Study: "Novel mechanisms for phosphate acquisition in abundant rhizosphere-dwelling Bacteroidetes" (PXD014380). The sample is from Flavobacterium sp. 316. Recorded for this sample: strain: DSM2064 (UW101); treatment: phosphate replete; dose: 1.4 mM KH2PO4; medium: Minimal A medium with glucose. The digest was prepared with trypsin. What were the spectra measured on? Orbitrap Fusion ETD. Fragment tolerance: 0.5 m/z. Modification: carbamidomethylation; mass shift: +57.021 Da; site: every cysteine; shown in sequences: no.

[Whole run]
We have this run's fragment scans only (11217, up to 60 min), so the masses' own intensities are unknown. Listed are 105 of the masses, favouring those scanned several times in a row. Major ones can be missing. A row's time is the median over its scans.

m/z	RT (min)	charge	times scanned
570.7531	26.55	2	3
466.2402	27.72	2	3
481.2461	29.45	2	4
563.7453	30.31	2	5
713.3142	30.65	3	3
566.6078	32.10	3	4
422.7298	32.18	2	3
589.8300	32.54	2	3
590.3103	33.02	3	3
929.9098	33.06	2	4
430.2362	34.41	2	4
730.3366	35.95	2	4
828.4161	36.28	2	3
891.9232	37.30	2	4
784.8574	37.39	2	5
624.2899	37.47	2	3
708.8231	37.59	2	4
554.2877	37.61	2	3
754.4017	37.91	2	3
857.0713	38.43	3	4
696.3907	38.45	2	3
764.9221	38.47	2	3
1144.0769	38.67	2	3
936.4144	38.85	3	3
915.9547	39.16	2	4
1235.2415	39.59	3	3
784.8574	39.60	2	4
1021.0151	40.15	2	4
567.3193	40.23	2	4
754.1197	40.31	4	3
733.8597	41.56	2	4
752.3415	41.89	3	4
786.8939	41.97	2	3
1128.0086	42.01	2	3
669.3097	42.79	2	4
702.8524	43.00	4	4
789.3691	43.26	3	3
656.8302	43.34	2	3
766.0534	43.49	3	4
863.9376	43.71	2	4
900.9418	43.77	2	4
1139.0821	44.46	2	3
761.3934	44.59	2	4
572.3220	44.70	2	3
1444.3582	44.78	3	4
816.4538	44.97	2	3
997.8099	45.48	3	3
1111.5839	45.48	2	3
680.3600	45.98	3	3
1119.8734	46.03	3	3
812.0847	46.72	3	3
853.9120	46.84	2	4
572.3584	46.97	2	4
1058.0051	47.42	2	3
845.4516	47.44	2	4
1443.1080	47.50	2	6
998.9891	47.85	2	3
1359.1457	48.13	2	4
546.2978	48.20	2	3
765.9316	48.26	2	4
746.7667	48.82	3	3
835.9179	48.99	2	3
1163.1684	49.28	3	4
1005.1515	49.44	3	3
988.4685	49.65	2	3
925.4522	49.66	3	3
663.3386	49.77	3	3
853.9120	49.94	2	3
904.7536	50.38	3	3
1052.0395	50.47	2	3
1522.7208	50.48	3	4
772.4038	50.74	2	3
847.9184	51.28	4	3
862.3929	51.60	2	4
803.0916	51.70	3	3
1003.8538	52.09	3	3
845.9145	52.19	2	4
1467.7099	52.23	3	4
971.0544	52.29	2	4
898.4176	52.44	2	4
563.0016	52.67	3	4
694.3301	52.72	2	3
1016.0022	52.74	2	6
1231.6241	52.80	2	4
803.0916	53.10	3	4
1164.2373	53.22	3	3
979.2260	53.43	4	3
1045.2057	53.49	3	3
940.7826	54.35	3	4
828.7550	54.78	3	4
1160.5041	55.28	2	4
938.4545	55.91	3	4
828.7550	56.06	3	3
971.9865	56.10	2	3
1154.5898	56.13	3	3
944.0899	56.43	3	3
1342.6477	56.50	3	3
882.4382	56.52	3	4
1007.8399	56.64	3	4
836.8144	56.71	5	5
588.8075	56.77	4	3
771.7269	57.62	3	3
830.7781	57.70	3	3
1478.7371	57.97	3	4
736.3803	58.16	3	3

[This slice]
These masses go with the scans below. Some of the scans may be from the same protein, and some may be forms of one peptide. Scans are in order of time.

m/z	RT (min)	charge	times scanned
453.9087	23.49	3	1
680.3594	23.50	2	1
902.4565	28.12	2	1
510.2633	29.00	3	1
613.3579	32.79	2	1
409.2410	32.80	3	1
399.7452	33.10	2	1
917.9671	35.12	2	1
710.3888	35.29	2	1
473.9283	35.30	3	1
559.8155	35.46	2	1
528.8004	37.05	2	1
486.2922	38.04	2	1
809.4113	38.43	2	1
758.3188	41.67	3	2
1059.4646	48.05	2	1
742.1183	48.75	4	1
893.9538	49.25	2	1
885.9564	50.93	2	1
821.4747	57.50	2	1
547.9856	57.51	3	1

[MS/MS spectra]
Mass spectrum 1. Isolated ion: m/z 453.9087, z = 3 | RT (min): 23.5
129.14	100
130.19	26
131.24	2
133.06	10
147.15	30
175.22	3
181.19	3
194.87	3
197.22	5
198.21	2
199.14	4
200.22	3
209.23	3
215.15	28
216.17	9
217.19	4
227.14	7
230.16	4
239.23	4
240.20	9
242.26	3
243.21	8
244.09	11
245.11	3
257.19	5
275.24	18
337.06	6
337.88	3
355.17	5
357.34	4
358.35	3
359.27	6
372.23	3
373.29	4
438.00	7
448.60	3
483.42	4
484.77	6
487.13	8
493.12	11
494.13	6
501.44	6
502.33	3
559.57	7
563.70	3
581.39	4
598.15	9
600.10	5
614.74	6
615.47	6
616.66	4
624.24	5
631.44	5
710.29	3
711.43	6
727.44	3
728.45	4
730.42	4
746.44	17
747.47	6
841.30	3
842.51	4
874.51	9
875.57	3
Fragment annotation:
147.15	y1 +K
244.09	b2 +EN
487.13	b4 +NE
129.14	y1-H2O
493.12	y9-H2O++ or y9-NH3++
598.15	b5-H2O or b11-H2O++
Candidates: {"ENNEEVSAVKLK": "98%"}

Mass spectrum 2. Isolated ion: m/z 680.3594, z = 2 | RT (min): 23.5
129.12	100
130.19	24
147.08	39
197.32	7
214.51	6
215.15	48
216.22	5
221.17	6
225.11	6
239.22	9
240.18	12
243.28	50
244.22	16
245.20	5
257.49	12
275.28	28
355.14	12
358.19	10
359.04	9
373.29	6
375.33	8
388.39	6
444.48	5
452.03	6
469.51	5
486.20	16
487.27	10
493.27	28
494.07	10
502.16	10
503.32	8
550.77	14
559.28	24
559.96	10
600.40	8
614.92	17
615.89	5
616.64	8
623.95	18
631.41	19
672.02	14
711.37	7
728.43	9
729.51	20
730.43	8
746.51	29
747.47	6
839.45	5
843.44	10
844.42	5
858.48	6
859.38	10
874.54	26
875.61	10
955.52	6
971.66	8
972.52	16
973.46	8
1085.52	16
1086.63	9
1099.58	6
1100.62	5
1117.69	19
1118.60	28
Fragment annotation:
147.08	y1 +K
631.41	y5
373.29	y6++ +N
623.95	y11++
215.15	b2 +LT
1099.58	b10
129.12	y1-H2O
243.28	y2-H2O
728.43	y6-NH3
843.44	y7-NH3
711.37	b7-H2O
844.42	y7-NH3 13C
Candidates: {"LTEVGDNIEKNK": "75%", "ENNEEVSAVKLK": "15%"}

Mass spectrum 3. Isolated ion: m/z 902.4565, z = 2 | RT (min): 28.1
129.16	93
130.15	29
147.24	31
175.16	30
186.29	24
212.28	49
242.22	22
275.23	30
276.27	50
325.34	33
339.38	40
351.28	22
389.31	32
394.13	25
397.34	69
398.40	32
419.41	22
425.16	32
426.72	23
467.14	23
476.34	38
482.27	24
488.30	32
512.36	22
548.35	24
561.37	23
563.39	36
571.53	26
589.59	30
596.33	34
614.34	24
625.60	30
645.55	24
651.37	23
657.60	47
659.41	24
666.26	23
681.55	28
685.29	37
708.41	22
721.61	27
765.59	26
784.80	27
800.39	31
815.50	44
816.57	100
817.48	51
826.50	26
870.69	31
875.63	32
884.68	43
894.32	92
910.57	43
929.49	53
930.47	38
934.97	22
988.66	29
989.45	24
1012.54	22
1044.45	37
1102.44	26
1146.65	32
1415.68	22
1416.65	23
Fragment annotation:
147.24	y1 +K
275.23	y2 +K
721.61	y6
929.49	y8 +HA
1044.45	y9 +D
1415.68	y13
708.41	y13++
276.27	b2 +M[Oxidation]K
389.31	b3 +I
476.34	b4 +S
589.59	b5 +I
875.63	b8 +GND
1012.54	b9 +H
129.16	y1-H2O
561.37	a5
894.32	precursor-NH3++
930.47	y8 13C
1416.65	y13 13C
Candidates: {"M[Oxidation]KISIGNDHAGPEYKK": "99%"}

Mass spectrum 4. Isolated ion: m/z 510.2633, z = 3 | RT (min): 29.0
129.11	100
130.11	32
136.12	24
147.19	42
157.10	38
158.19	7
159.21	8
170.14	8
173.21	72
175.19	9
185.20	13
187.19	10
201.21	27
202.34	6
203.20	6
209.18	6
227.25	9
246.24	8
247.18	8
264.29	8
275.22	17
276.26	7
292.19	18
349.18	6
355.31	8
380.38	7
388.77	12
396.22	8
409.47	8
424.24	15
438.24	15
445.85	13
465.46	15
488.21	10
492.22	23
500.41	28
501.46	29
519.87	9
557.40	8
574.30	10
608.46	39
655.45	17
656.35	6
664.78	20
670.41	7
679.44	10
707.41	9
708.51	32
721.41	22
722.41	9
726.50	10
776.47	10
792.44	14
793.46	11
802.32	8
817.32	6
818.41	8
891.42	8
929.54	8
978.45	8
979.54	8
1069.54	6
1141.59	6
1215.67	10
Compared with scan 3, the neutral mass is about 275.13 Da lighter. Shared peaks include that scan's y1, y2, y6, y8 and y13++. Shifted by that mass: scan 3's b4 to 201.21 (b2 here).
Fragment annotation:
147.19	y1 +K
275.22	y2 +K
438.24	y3 +Y
721.41	y6 +GPE
792.44	y7 +A
929.54	y8 +H
465.46	y8++
349.18	y9+++ +D
1215.67	y11 +GN
608.46	y11++
664.78	y12++ +I
708.51	y13++ +S
201.21	b2 +IS
129.11	y1-H2O
1141.59	y10-NH3
424.24	b9-H2O++
173.21	a2
136.12	Imm-Y
722.41	y6 13C
Candidates: {"ISIGNDHAGPEYKK": "99%"}

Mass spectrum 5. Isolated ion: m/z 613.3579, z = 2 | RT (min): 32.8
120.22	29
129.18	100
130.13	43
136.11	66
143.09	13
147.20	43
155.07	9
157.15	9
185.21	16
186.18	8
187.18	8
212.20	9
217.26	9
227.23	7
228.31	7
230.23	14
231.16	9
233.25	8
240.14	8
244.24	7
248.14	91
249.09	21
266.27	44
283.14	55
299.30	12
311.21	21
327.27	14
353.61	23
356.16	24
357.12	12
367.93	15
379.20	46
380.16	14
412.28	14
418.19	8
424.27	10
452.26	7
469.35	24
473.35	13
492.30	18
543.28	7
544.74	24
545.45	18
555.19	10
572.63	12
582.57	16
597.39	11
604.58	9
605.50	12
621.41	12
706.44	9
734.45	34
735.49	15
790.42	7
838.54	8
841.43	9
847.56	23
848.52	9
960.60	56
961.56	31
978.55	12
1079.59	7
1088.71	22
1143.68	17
Fragment annotation:
147.20	y1 +K
379.20	y3 +MT
492.30	y4 +I
605.50	y5 +L
790.42	y7 +NA
452.26	y8++ +I
960.60	y9 +G
1088.71	y10 +K
266.27	b2 +HK
621.41	b6
311.21	b6++
734.45	b7 +L
367.93	b7++
847.56	b8 +I
424.27	b8++
978.55	b9 +M
1079.59	b10 +T
129.18	y1-H2O
230.23	y2-H2O
418.19	b4-H2O
706.44	a7
248.14	y2 or b2-H2O
604.58	precursor-H2O++
380.16	y3 13C
735.49	b7 13C
848.52	b8 13C
961.56	y9 13C
Candidates: {"HKGINALIMTK": "99%"}

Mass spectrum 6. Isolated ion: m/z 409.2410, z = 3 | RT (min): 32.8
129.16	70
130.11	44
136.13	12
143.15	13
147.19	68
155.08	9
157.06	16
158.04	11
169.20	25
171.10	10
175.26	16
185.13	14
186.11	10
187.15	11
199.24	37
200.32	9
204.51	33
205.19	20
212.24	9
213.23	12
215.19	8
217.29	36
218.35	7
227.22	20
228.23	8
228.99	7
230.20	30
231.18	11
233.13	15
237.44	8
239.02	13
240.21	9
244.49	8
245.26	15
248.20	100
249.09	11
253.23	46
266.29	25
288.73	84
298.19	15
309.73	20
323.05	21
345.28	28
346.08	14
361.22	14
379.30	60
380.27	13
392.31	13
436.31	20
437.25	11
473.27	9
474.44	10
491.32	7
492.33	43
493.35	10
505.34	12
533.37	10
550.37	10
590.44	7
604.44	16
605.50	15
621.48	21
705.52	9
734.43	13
The same neutral mass as scan 5, at another charge and at about the same time. Recurring here: scan 5's b2, b6, b7, y1, y3 and y4.
Fragment annotation:
147.19	y1 +K
248.20	y2 +T
379.30	y3 +M
492.33	y4 +I
266.29	b2 +HK
436.31	b4 +GI
550.37	b5 +N
621.48	b6 +A
734.43	b7 +L
129.16	y1-H2O
230.20	y2-H2O
361.22	y3-H2O
380.27	y3 13C
493.35	y4 13C
Candidates: {"HKGINALIMTK": "99%"}

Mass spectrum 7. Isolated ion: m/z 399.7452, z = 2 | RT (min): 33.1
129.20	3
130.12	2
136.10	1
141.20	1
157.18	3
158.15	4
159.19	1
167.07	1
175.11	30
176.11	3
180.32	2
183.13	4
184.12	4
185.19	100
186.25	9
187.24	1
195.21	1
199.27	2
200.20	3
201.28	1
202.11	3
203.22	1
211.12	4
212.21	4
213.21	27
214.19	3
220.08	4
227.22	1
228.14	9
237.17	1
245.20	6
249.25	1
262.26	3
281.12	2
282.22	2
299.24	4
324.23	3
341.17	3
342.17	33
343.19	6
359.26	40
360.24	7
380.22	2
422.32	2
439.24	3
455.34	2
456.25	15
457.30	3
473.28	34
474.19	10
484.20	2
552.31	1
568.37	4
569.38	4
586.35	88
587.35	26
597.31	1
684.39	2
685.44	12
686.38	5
Fragment annotation:
175.11	y1 +R
262.26	y2 +S
359.26	y3 +P
473.28	y4 +N
586.35	y5 +I
685.44	y6 +V
213.21	b2 +LV
157.18	y1-H2O
158.15	y1-NH3
245.20	y2-NH3
341.17	y3-H2O
342.17	y3-NH3
455.34	y4-H2O
456.25	y4-NH3
228.14	y4-H2O++
568.37	y5-H2O
422.32	b4-H2O
185.19	a2
360.24	y3 13C
457.30	y4-NH3 13C
474.19	y4 13C
587.35	y5 13C
686.38	y6 13C
Candidates: {"LVINPSR": "99%"}

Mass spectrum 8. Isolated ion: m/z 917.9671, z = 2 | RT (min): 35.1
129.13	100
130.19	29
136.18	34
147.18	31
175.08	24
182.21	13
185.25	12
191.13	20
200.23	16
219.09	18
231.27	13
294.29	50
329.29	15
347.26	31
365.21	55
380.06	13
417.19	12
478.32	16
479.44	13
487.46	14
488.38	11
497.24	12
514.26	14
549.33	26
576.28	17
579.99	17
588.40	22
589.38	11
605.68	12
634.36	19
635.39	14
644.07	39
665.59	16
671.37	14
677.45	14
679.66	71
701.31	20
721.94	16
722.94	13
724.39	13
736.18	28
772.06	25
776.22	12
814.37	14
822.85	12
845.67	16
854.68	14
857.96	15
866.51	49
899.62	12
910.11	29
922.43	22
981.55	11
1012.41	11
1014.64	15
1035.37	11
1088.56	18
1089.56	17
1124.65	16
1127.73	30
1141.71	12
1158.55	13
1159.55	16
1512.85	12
Fragment annotation:
147.18	y1 +K
294.29	y2 +F
365.21	y3 +A
478.32	y4 +I
549.33	y5 +A
677.45	y6 +Q
814.37	y7 +H
1088.56	y9 +CN
200.23	b2 +KA
347.26	b3 +F
634.36	b6 +GTE
1158.55	b10
579.99	b10++
644.07	b11++ +Q
679.66	b12++ +A
129.13	y1-H2O
182.21	b2-H2O
329.29	b3-H2O
Candidates: {"KAFGTEICNHQAIAFK": "99%"}

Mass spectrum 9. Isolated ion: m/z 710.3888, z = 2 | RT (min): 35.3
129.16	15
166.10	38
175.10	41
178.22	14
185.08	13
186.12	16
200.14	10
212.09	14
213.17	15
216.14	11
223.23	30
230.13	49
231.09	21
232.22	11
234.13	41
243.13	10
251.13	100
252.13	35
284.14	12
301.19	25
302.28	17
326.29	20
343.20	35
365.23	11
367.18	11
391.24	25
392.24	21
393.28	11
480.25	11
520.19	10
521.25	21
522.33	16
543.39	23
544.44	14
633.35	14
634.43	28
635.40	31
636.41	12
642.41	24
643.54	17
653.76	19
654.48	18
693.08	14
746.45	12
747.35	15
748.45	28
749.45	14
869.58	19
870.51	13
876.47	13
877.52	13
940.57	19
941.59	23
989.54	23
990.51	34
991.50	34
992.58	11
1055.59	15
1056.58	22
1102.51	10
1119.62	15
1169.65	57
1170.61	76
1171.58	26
Fragment annotation:
175.10	y1 +R
343.20	y3 +PA
543.39	y5 +SI
642.41	y6 +V
869.58	y8 +NI
940.57	y9 +A
1055.59	y10 +D
1169.65	y11 +N
251.13	b2 +LH
365.23	b3 +N
480.25	b4 +D
223.23	a2
870.51	y8 13C
Candidates: {"LHNDANIVSIPAR": "99%"}

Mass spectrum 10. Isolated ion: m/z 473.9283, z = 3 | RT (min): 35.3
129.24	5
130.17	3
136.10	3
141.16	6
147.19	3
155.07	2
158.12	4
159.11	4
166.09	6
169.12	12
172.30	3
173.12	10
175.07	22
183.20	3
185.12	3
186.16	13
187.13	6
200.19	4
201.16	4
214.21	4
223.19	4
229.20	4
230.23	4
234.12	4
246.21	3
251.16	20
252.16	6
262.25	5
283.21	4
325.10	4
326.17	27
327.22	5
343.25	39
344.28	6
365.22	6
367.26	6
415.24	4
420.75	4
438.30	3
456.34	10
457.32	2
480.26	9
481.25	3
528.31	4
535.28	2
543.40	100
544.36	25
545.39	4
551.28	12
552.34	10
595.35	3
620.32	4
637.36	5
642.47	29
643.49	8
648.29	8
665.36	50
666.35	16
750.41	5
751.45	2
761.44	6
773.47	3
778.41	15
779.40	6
Same neutral mass as scan 9, at another charge and at about the same time. Recurring here: that scan's b2, b3, b4, y1, y3, y5 and y6.
Fragment annotation:
175.07	y1 +R
246.21	y2 +A
343.25	y3 +P
456.34	y4 +I
543.40	y5 +S
642.47	y6 +V
528.31	y10++
251.16	b2 +LH
365.22	b3 +N
480.26	b4 +D
551.28	b5 +A
665.36	b6 +N
778.41	b7 +I
158.12	y1-NH3
326.17	y3-NH3
438.30	y4-H2O
223.19	a2
457.32	y4 13C
481.25	b4 13C
544.36	y5 13C
643.49	y6 13C
666.35	b6 13C
779.40	b7 13C
Candidates: {"LHNDANIVSIPAR": "99%"}

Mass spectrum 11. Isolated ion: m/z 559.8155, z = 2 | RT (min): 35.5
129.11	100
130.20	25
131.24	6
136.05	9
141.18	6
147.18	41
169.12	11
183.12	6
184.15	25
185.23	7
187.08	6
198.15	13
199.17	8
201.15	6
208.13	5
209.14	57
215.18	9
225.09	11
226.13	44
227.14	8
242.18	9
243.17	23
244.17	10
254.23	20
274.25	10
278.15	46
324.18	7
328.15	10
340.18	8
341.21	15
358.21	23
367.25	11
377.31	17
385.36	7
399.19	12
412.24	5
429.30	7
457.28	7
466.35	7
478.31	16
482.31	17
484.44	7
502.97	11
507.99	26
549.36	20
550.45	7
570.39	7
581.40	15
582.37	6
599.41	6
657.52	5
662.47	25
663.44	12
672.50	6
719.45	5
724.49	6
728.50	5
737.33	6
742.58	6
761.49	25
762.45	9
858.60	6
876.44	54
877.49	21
Fragment annotation:
147.18	y1 +K
278.15	y2 +M
377.31	y3 +V
478.31	y4 +T
549.36	y5 +A
662.47	y6 +L
761.49	y7 +V
876.44	y8 +D
502.97	y9++ +K
243.17	b2 +NK
358.21	b3 +D
457.28	b4 +V
570.39	b5 +L
742.58	b7 +AT
129.11	y1-H2O
858.60	y8-H2O
225.09	b2-H2O
226.13	b2-NH3
340.18	b3-H2O
341.21	b3-NH3
724.49	b7-H2O
215.18	a2
429.30	a4
550.45	y5 13C
663.44	y6 13C
762.45	y7 13C
877.49	y8 13C
Candidates: {"NKDVLATVMK": "99%"}

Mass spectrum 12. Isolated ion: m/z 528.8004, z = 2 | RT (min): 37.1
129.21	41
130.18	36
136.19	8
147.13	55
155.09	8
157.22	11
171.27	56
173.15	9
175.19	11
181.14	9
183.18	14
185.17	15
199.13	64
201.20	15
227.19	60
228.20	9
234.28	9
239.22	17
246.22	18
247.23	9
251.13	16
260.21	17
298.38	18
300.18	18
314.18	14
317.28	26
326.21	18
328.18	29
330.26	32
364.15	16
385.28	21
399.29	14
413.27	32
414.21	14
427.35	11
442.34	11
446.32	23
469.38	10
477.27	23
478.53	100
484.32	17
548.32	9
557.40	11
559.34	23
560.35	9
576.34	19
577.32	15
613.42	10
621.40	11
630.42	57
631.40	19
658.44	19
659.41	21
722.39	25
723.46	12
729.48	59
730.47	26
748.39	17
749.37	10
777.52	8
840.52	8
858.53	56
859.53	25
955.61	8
Fragment annotation:
147.13	y1 +K
246.22	y2 +V
317.28	y3 +A
446.32	y4 +E
559.34	y5 +I
630.42	y6 +A
729.48	y7 +V
858.53	y8 +E
955.61	y9 +P
478.53	y9++
199.13	b2 +TP
328.18	b3 +E
427.35	b4 +V
129.21	y1-H2O
613.42	y6-NH3
840.52	y8-H2O
181.14	b2-H2O
722.39	b7-H2O
171.27	a2
399.29	a4
300.18	a3 or y3-NH3
560.35	y5 13C
631.40	y6 13C
723.46	b7-H2O 13C
730.47	y7 13C
859.53	y8 13C
Candidates: {"TPEVAIEAVK": "99%"}

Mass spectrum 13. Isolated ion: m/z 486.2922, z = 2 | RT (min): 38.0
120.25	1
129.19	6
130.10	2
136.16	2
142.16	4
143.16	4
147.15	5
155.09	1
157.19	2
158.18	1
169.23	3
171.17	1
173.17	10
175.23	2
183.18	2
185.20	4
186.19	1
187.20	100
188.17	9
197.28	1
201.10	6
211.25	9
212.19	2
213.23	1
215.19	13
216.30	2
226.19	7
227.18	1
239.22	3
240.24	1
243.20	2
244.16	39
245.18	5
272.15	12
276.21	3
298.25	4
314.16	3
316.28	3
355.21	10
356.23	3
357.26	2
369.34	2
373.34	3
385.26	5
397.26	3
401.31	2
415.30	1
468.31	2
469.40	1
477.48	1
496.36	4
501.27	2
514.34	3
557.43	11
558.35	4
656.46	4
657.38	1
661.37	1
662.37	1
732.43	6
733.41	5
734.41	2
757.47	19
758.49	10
Fragment annotation:
147.15	y1 +K
244.16	y2 +P
373.34	y3 +E
557.43	y5 +AL
656.46	y6 +V
757.47	y7 +T
215.19	b2 +TL
316.28	b3 +T
129.19	y1-H2O
226.19	y2-H2O
355.21	y3-H2O
298.25	b3-H2O
397.26	b4-H2O
187.20	a2
558.35	y5 13C
657.38	y6 13C
758.49	y7 13C
Candidates: {"TLTVALEPK": "99%"}

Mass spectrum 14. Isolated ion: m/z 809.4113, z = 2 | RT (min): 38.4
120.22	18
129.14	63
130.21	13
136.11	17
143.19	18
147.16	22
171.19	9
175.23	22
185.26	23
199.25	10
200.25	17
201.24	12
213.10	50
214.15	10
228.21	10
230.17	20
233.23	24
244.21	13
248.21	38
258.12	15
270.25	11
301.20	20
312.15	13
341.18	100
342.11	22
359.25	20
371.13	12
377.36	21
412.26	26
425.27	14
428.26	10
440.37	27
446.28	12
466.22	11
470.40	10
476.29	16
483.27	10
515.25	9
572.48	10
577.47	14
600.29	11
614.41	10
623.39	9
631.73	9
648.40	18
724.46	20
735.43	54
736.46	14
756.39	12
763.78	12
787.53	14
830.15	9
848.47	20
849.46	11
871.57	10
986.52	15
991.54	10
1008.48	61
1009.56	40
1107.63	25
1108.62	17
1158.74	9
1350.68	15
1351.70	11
Fragment annotation: none made
Candidates: unassigned

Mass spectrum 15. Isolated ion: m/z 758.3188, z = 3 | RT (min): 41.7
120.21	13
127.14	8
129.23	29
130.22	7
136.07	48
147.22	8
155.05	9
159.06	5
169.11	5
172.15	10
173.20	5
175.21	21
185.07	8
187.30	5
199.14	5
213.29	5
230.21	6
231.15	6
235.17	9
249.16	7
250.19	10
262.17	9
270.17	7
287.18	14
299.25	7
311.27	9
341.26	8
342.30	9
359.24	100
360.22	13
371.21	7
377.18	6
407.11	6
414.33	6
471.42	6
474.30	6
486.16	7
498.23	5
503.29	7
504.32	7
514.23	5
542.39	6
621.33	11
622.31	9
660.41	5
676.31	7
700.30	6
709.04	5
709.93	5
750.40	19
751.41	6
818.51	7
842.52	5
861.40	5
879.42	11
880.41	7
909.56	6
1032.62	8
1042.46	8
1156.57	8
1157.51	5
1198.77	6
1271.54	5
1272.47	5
Fragment annotation:
175.21	y1 +R
262.17	y2 +S
359.24	y3 +P
474.30	y4 +D
621.33	y5 +F
311.27	y5++
750.40	y6 +Q[Deamidated]
879.42	y7 +E
1042.46	y8 +Y
1156.57	y9 +N
1271.54	y10 +D
700.30	y11++ +K
172.15	b2 +GN
287.18	b3 +D
341.26	y3-H2O
342.30	y3-NH3
861.40	y7-H2O
155.05	b2-NH3
270.17	b3-NH3
120.21	Imm-F
136.07	Imm-Y
360.22	y3 13C
751.41	y6 13C
880.41	y7 13C
1157.51	y9 13C
1272.47	y10 13C
Candidates: {"GNDFNYYKDNYEQ[Deamidated]FDPSR": "98%"}

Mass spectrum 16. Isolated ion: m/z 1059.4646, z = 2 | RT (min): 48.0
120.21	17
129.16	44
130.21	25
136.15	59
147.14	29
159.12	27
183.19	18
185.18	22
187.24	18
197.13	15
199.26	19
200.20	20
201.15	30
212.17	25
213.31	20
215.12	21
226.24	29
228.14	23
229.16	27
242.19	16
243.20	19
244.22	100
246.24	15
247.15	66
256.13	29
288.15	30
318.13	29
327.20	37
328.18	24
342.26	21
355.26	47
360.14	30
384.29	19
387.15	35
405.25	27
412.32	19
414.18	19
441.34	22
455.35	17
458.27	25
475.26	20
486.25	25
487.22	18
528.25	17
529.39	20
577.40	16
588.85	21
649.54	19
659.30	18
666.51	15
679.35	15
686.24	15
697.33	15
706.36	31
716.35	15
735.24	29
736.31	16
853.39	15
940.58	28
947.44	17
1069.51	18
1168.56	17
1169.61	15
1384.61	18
Fragment annotation:
147.14	y1 +K
244.22	y2 +P
486.25	y4 +LE
706.36	y6 +GY
853.39	y7 +F
940.58	y8 +S
1069.51	y9 +E
1168.56	y10 +V
1384.61	y12 +TD
247.15	b2 +MD
318.13	b3 +A
405.25	b4 +S
129.16	y1-H2O
226.24	y2-H2O
355.26	y3-H2O
229.16	b2-H2O
387.15	b4-H2O
458.27	b5-H2O
716.35	b7-H2O
120.21	Imm-F
136.15	Imm-Y
1169.61	y10 13C
Candidates: {"MDASAEQ[Deamidated]TDVESFGYLEPK": "90%"}

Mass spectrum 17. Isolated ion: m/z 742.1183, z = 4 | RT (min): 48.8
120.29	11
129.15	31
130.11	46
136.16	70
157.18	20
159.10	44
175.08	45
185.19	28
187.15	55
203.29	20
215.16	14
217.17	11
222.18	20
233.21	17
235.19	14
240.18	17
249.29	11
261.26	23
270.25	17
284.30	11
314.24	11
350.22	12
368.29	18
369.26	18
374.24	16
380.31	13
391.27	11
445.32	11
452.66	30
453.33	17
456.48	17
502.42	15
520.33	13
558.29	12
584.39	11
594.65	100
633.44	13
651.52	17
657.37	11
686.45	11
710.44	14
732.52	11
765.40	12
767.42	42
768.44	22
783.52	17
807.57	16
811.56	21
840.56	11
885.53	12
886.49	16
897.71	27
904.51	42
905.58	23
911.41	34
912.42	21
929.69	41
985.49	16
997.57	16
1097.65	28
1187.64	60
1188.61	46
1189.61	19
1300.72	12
Fragment annotation:
175.08	y1 +R
710.44	y6
767.42	y7 +G
904.51	y8 +H
502.42	y9++ +V
1187.64	y11 +PS
594.65	y11++
1300.72	y12 +L
732.52	y13++ +Y
840.56	y15++ +TD
445.32	b4
811.56	b7 +RPI
997.57	b8 +W
897.71	b23+++
157.18	y1-H2O
886.49	y8-H2O
185.19	b2-H2O
314.24	b3-H2O
584.39	b5-NH3
929.69	b15-H2O++
136.16	Imm-Y
159.10	Imm-W
768.44	y7 13C
905.58	y8 13C
1188.61	y11 13C
Candidates: {"TTEIRPIWCETDYLPSVHGSSLFTR": "99%"}

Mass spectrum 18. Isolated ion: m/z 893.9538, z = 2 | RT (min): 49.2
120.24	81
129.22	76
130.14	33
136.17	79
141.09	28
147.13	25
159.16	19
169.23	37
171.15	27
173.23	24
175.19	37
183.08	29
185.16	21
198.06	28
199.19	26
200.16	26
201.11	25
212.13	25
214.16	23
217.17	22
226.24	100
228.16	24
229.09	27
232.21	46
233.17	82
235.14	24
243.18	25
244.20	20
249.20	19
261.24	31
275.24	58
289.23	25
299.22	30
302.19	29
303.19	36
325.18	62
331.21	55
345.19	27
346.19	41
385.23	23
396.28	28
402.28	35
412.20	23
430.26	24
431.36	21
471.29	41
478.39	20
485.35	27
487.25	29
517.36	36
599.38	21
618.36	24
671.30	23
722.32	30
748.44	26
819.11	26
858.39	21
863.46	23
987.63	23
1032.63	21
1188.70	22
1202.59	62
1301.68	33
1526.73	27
Fragment annotation:
175.19	y1 +R
232.21	y2 +G
517.36	y5 +LGD
858.39	y8 +IID
987.63	y9 +E
1202.59	y11 +SQ
1301.68	y12 +V
1526.73	y14 +PQ
261.24	b2 +M[Oxidation]I
214.16	y2-H2O
485.35	y9-H2O++
243.18	b2-H2O
120.24	a1
233.17	a2
Candidates: {"M[Oxidation]IPQVSQEIIDLGDGR": "99%"}

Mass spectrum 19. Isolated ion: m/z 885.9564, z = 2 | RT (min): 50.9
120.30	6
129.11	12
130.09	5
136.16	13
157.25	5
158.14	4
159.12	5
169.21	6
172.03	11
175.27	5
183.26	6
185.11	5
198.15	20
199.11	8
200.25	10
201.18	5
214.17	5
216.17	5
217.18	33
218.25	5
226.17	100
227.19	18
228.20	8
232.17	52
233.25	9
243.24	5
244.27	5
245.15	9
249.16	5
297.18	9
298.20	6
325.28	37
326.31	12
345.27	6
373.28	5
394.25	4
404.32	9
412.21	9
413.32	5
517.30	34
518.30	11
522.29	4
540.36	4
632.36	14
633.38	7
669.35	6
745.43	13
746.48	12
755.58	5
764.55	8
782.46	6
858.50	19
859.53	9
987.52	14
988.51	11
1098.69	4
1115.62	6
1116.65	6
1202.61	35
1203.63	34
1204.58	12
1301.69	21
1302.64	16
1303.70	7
Relative to scan 18, the neutral mass is about 15.99 Da lighter. The peaks in common include scan 18's y1, y2, y5, y8, y9, y11 and y12. Shifted by that mass: that scan's b2 to 245.15.
Fragment annotation:
175.27	y1 +R
232.17	y2 +G
404.32	y4 +GD
517.30	y5 +L
632.36	y6 +D
745.43	y7 +I
858.50	y8 +I
987.52	y9 +E
1115.62	y10 +Q
1202.61	y11 +S
1301.69	y12 +V
245.15	b2 +MI
157.25	y1-H2O
214.17	y2-H2O
1098.69	y10-NH3
217.18	a2
518.30	y5 13C
633.38	y6 13C
859.53	y8 13C
988.51	y9 13C
1203.63	y11 13C
1302.64	y12 13C
Candidates: {"MIPQVSQEIIDLGDGR": "99%"}

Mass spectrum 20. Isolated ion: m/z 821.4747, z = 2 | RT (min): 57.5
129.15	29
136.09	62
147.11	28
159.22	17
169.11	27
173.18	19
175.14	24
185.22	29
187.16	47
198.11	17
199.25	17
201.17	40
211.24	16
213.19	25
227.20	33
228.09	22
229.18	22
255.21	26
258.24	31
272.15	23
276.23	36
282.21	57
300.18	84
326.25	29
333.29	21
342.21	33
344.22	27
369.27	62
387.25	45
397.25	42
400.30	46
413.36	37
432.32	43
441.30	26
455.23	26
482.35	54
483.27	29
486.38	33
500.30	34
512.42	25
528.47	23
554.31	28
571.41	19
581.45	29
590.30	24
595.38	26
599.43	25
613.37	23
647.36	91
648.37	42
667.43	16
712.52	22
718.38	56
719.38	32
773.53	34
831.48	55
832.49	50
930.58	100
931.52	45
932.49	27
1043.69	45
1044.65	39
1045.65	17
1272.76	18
Fragment annotation:
147.11	y1 +K
276.23	y2 +E
718.38	y8
831.48	y9 +L
930.58	y10 +V
1043.69	y11 +I
187.16	b2 +VS
300.18	b3 +L
486.38	b5 +AD
599.43	b6 +L
712.52	b7 +I
129.15	y1-H2O
169.11	b2-H2O
282.21	b3-H2O
581.45	b6-H2O
159.22	a2
272.15	a3
571.41	a6
719.38	y8 13C
931.52	y10 13C
Candidates: {"VSLADLIVLGGSAAVEK": "99%"}

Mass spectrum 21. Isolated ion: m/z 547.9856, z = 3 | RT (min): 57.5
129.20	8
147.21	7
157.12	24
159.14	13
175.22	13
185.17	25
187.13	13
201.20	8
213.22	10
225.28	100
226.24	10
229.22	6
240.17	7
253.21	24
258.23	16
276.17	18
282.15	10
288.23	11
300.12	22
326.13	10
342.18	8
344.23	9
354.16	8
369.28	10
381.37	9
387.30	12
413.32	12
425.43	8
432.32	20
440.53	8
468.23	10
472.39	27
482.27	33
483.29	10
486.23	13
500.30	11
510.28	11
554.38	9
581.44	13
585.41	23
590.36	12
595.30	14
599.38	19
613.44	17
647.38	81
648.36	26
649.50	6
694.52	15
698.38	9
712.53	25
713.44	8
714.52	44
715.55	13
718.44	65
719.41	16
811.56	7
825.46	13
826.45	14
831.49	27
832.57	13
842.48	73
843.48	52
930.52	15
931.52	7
The same neutral mass as scan 20, in a different charge state and at about the same time. The peaks in common include that scan's b5, b6, b7, y1, y2, y8, y9 and y10.
Fragment annotation:
147.21	y1 +K
276.17	y2 +E
718.44	y8
831.49	y9 +L
930.52	y10 +V
187.13	b2 +VS
486.23	b5 +LAD
599.38	b6 +L
712.53	b7 +I
811.56	b8 +V
129.20	y1-H2O
500.30	y5-NH3
468.23	b5-H2O
482.27	b10-H2O++
554.38	b12-H2O++
159.14	a2
713.44	b7 13C
719.41	y8 13C
832.57	y9 13C
931.52	y10 13C
Candidates: {"VSLADLIVLGGSAAVEK": "99%"}

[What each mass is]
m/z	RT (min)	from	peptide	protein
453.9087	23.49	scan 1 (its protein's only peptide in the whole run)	ENNEEVSAVKLK	Lipoprotein (A0A437UDH7) (rests on one peptide)
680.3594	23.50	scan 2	LTEVGDNIEKNK (uncertain)	-
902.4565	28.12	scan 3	M[Oxidation]KISIGNDHAGPEYKK	Ribose 5-phosphate isomerase B (A0ABY0LB64)
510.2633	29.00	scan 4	ISIGNDHAGPEYKK	Ribose 5-phosphate isomerase B (A0ABY0LB64)
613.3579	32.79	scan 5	HKGINALIMTK	Acyl-CoA dehydrogenase (A0ABY0LZF6)
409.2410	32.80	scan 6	HKGINALIMTK	Acyl-CoA dehydrogenase (A0ABY0LZF6)
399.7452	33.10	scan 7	LVINPSR	pnp
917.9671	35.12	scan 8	KAFGTEICNHQAIAFK	Acyl-CoA dehydrogenase (A0ABY0LZF6)
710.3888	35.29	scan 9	LHNDANIVSIPAR	Ribose 5-phosphate isomerase B (A0ABY0LB64)
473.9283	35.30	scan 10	LHNDANIVSIPAR	Ribose 5-phosphate isomerase B (A0ABY0LB64)
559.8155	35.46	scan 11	NKDVLATVMK	aspC
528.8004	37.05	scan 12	TPEVAIEAVK	aspC
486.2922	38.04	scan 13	TLTVALEPK	sodC
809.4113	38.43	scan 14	unknown	-
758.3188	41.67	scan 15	GNDFNYYKDNYEQ[Deamidated]FDPSR	TonB-dependent Receptor Plug Domain protein (A0AAC9D1N5)
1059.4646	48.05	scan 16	MDASAEQ[Deamidated]TDVESFGYLEPK	katG
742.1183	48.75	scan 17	TTEIRPIWCETDYLPSVHGSSLFTR	pnp
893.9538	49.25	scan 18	M[Oxidation]IPQVSQEIIDLGDGR	pnp
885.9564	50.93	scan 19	MIPQVSQEIIDLGDGR	pnp
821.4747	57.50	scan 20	VSLADLIVLGGSAAVEK	katG
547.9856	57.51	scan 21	VSLADLIVLGGSAAVEK	katG

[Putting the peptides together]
- Scans 3, 4, 9 and 10: 3 peptides of Ribose 5-phosphate isomerase B (SAMN02927916_0892, A0ABY0LB64, Flavobacterium anhuiense). These scans cover residues 1-16 and 97-109 of its 143 residues.
- Scans 5, 6 and 8: 2 peptides of Acyl-CoA dehydrogenase (SAMN02927916_3523, A0ABY0LZF6, Flavobacterium anhuiense). These scans cover residues 178-188 and 269-284 of its 380 residues.
- Scans 7, 17, 18 and 19: 3 peptides of Polyribonucleotide nucleotidyltransferase (pnp, A0AAC9CYT4, Flavobacterium anhuiense). These scans cover residues 1-16, 163-169 and 328-352 of its 714 residues.
- Scans 11 and 12: 2 peptides of Aminotransferase (aspC, A0AAC9CWV9, Flavobacterium anhuiense). These scans cover residues 45-54 and 253-262 of its 398 residues.
- Scans 16, 20 and 21: 2 peptides of Catalase-peroxidase (katG, A0AAC9D5R6, Flavobacterium anhuiense). These scans cover residues 554-570 and 588-606 of its 758 residues.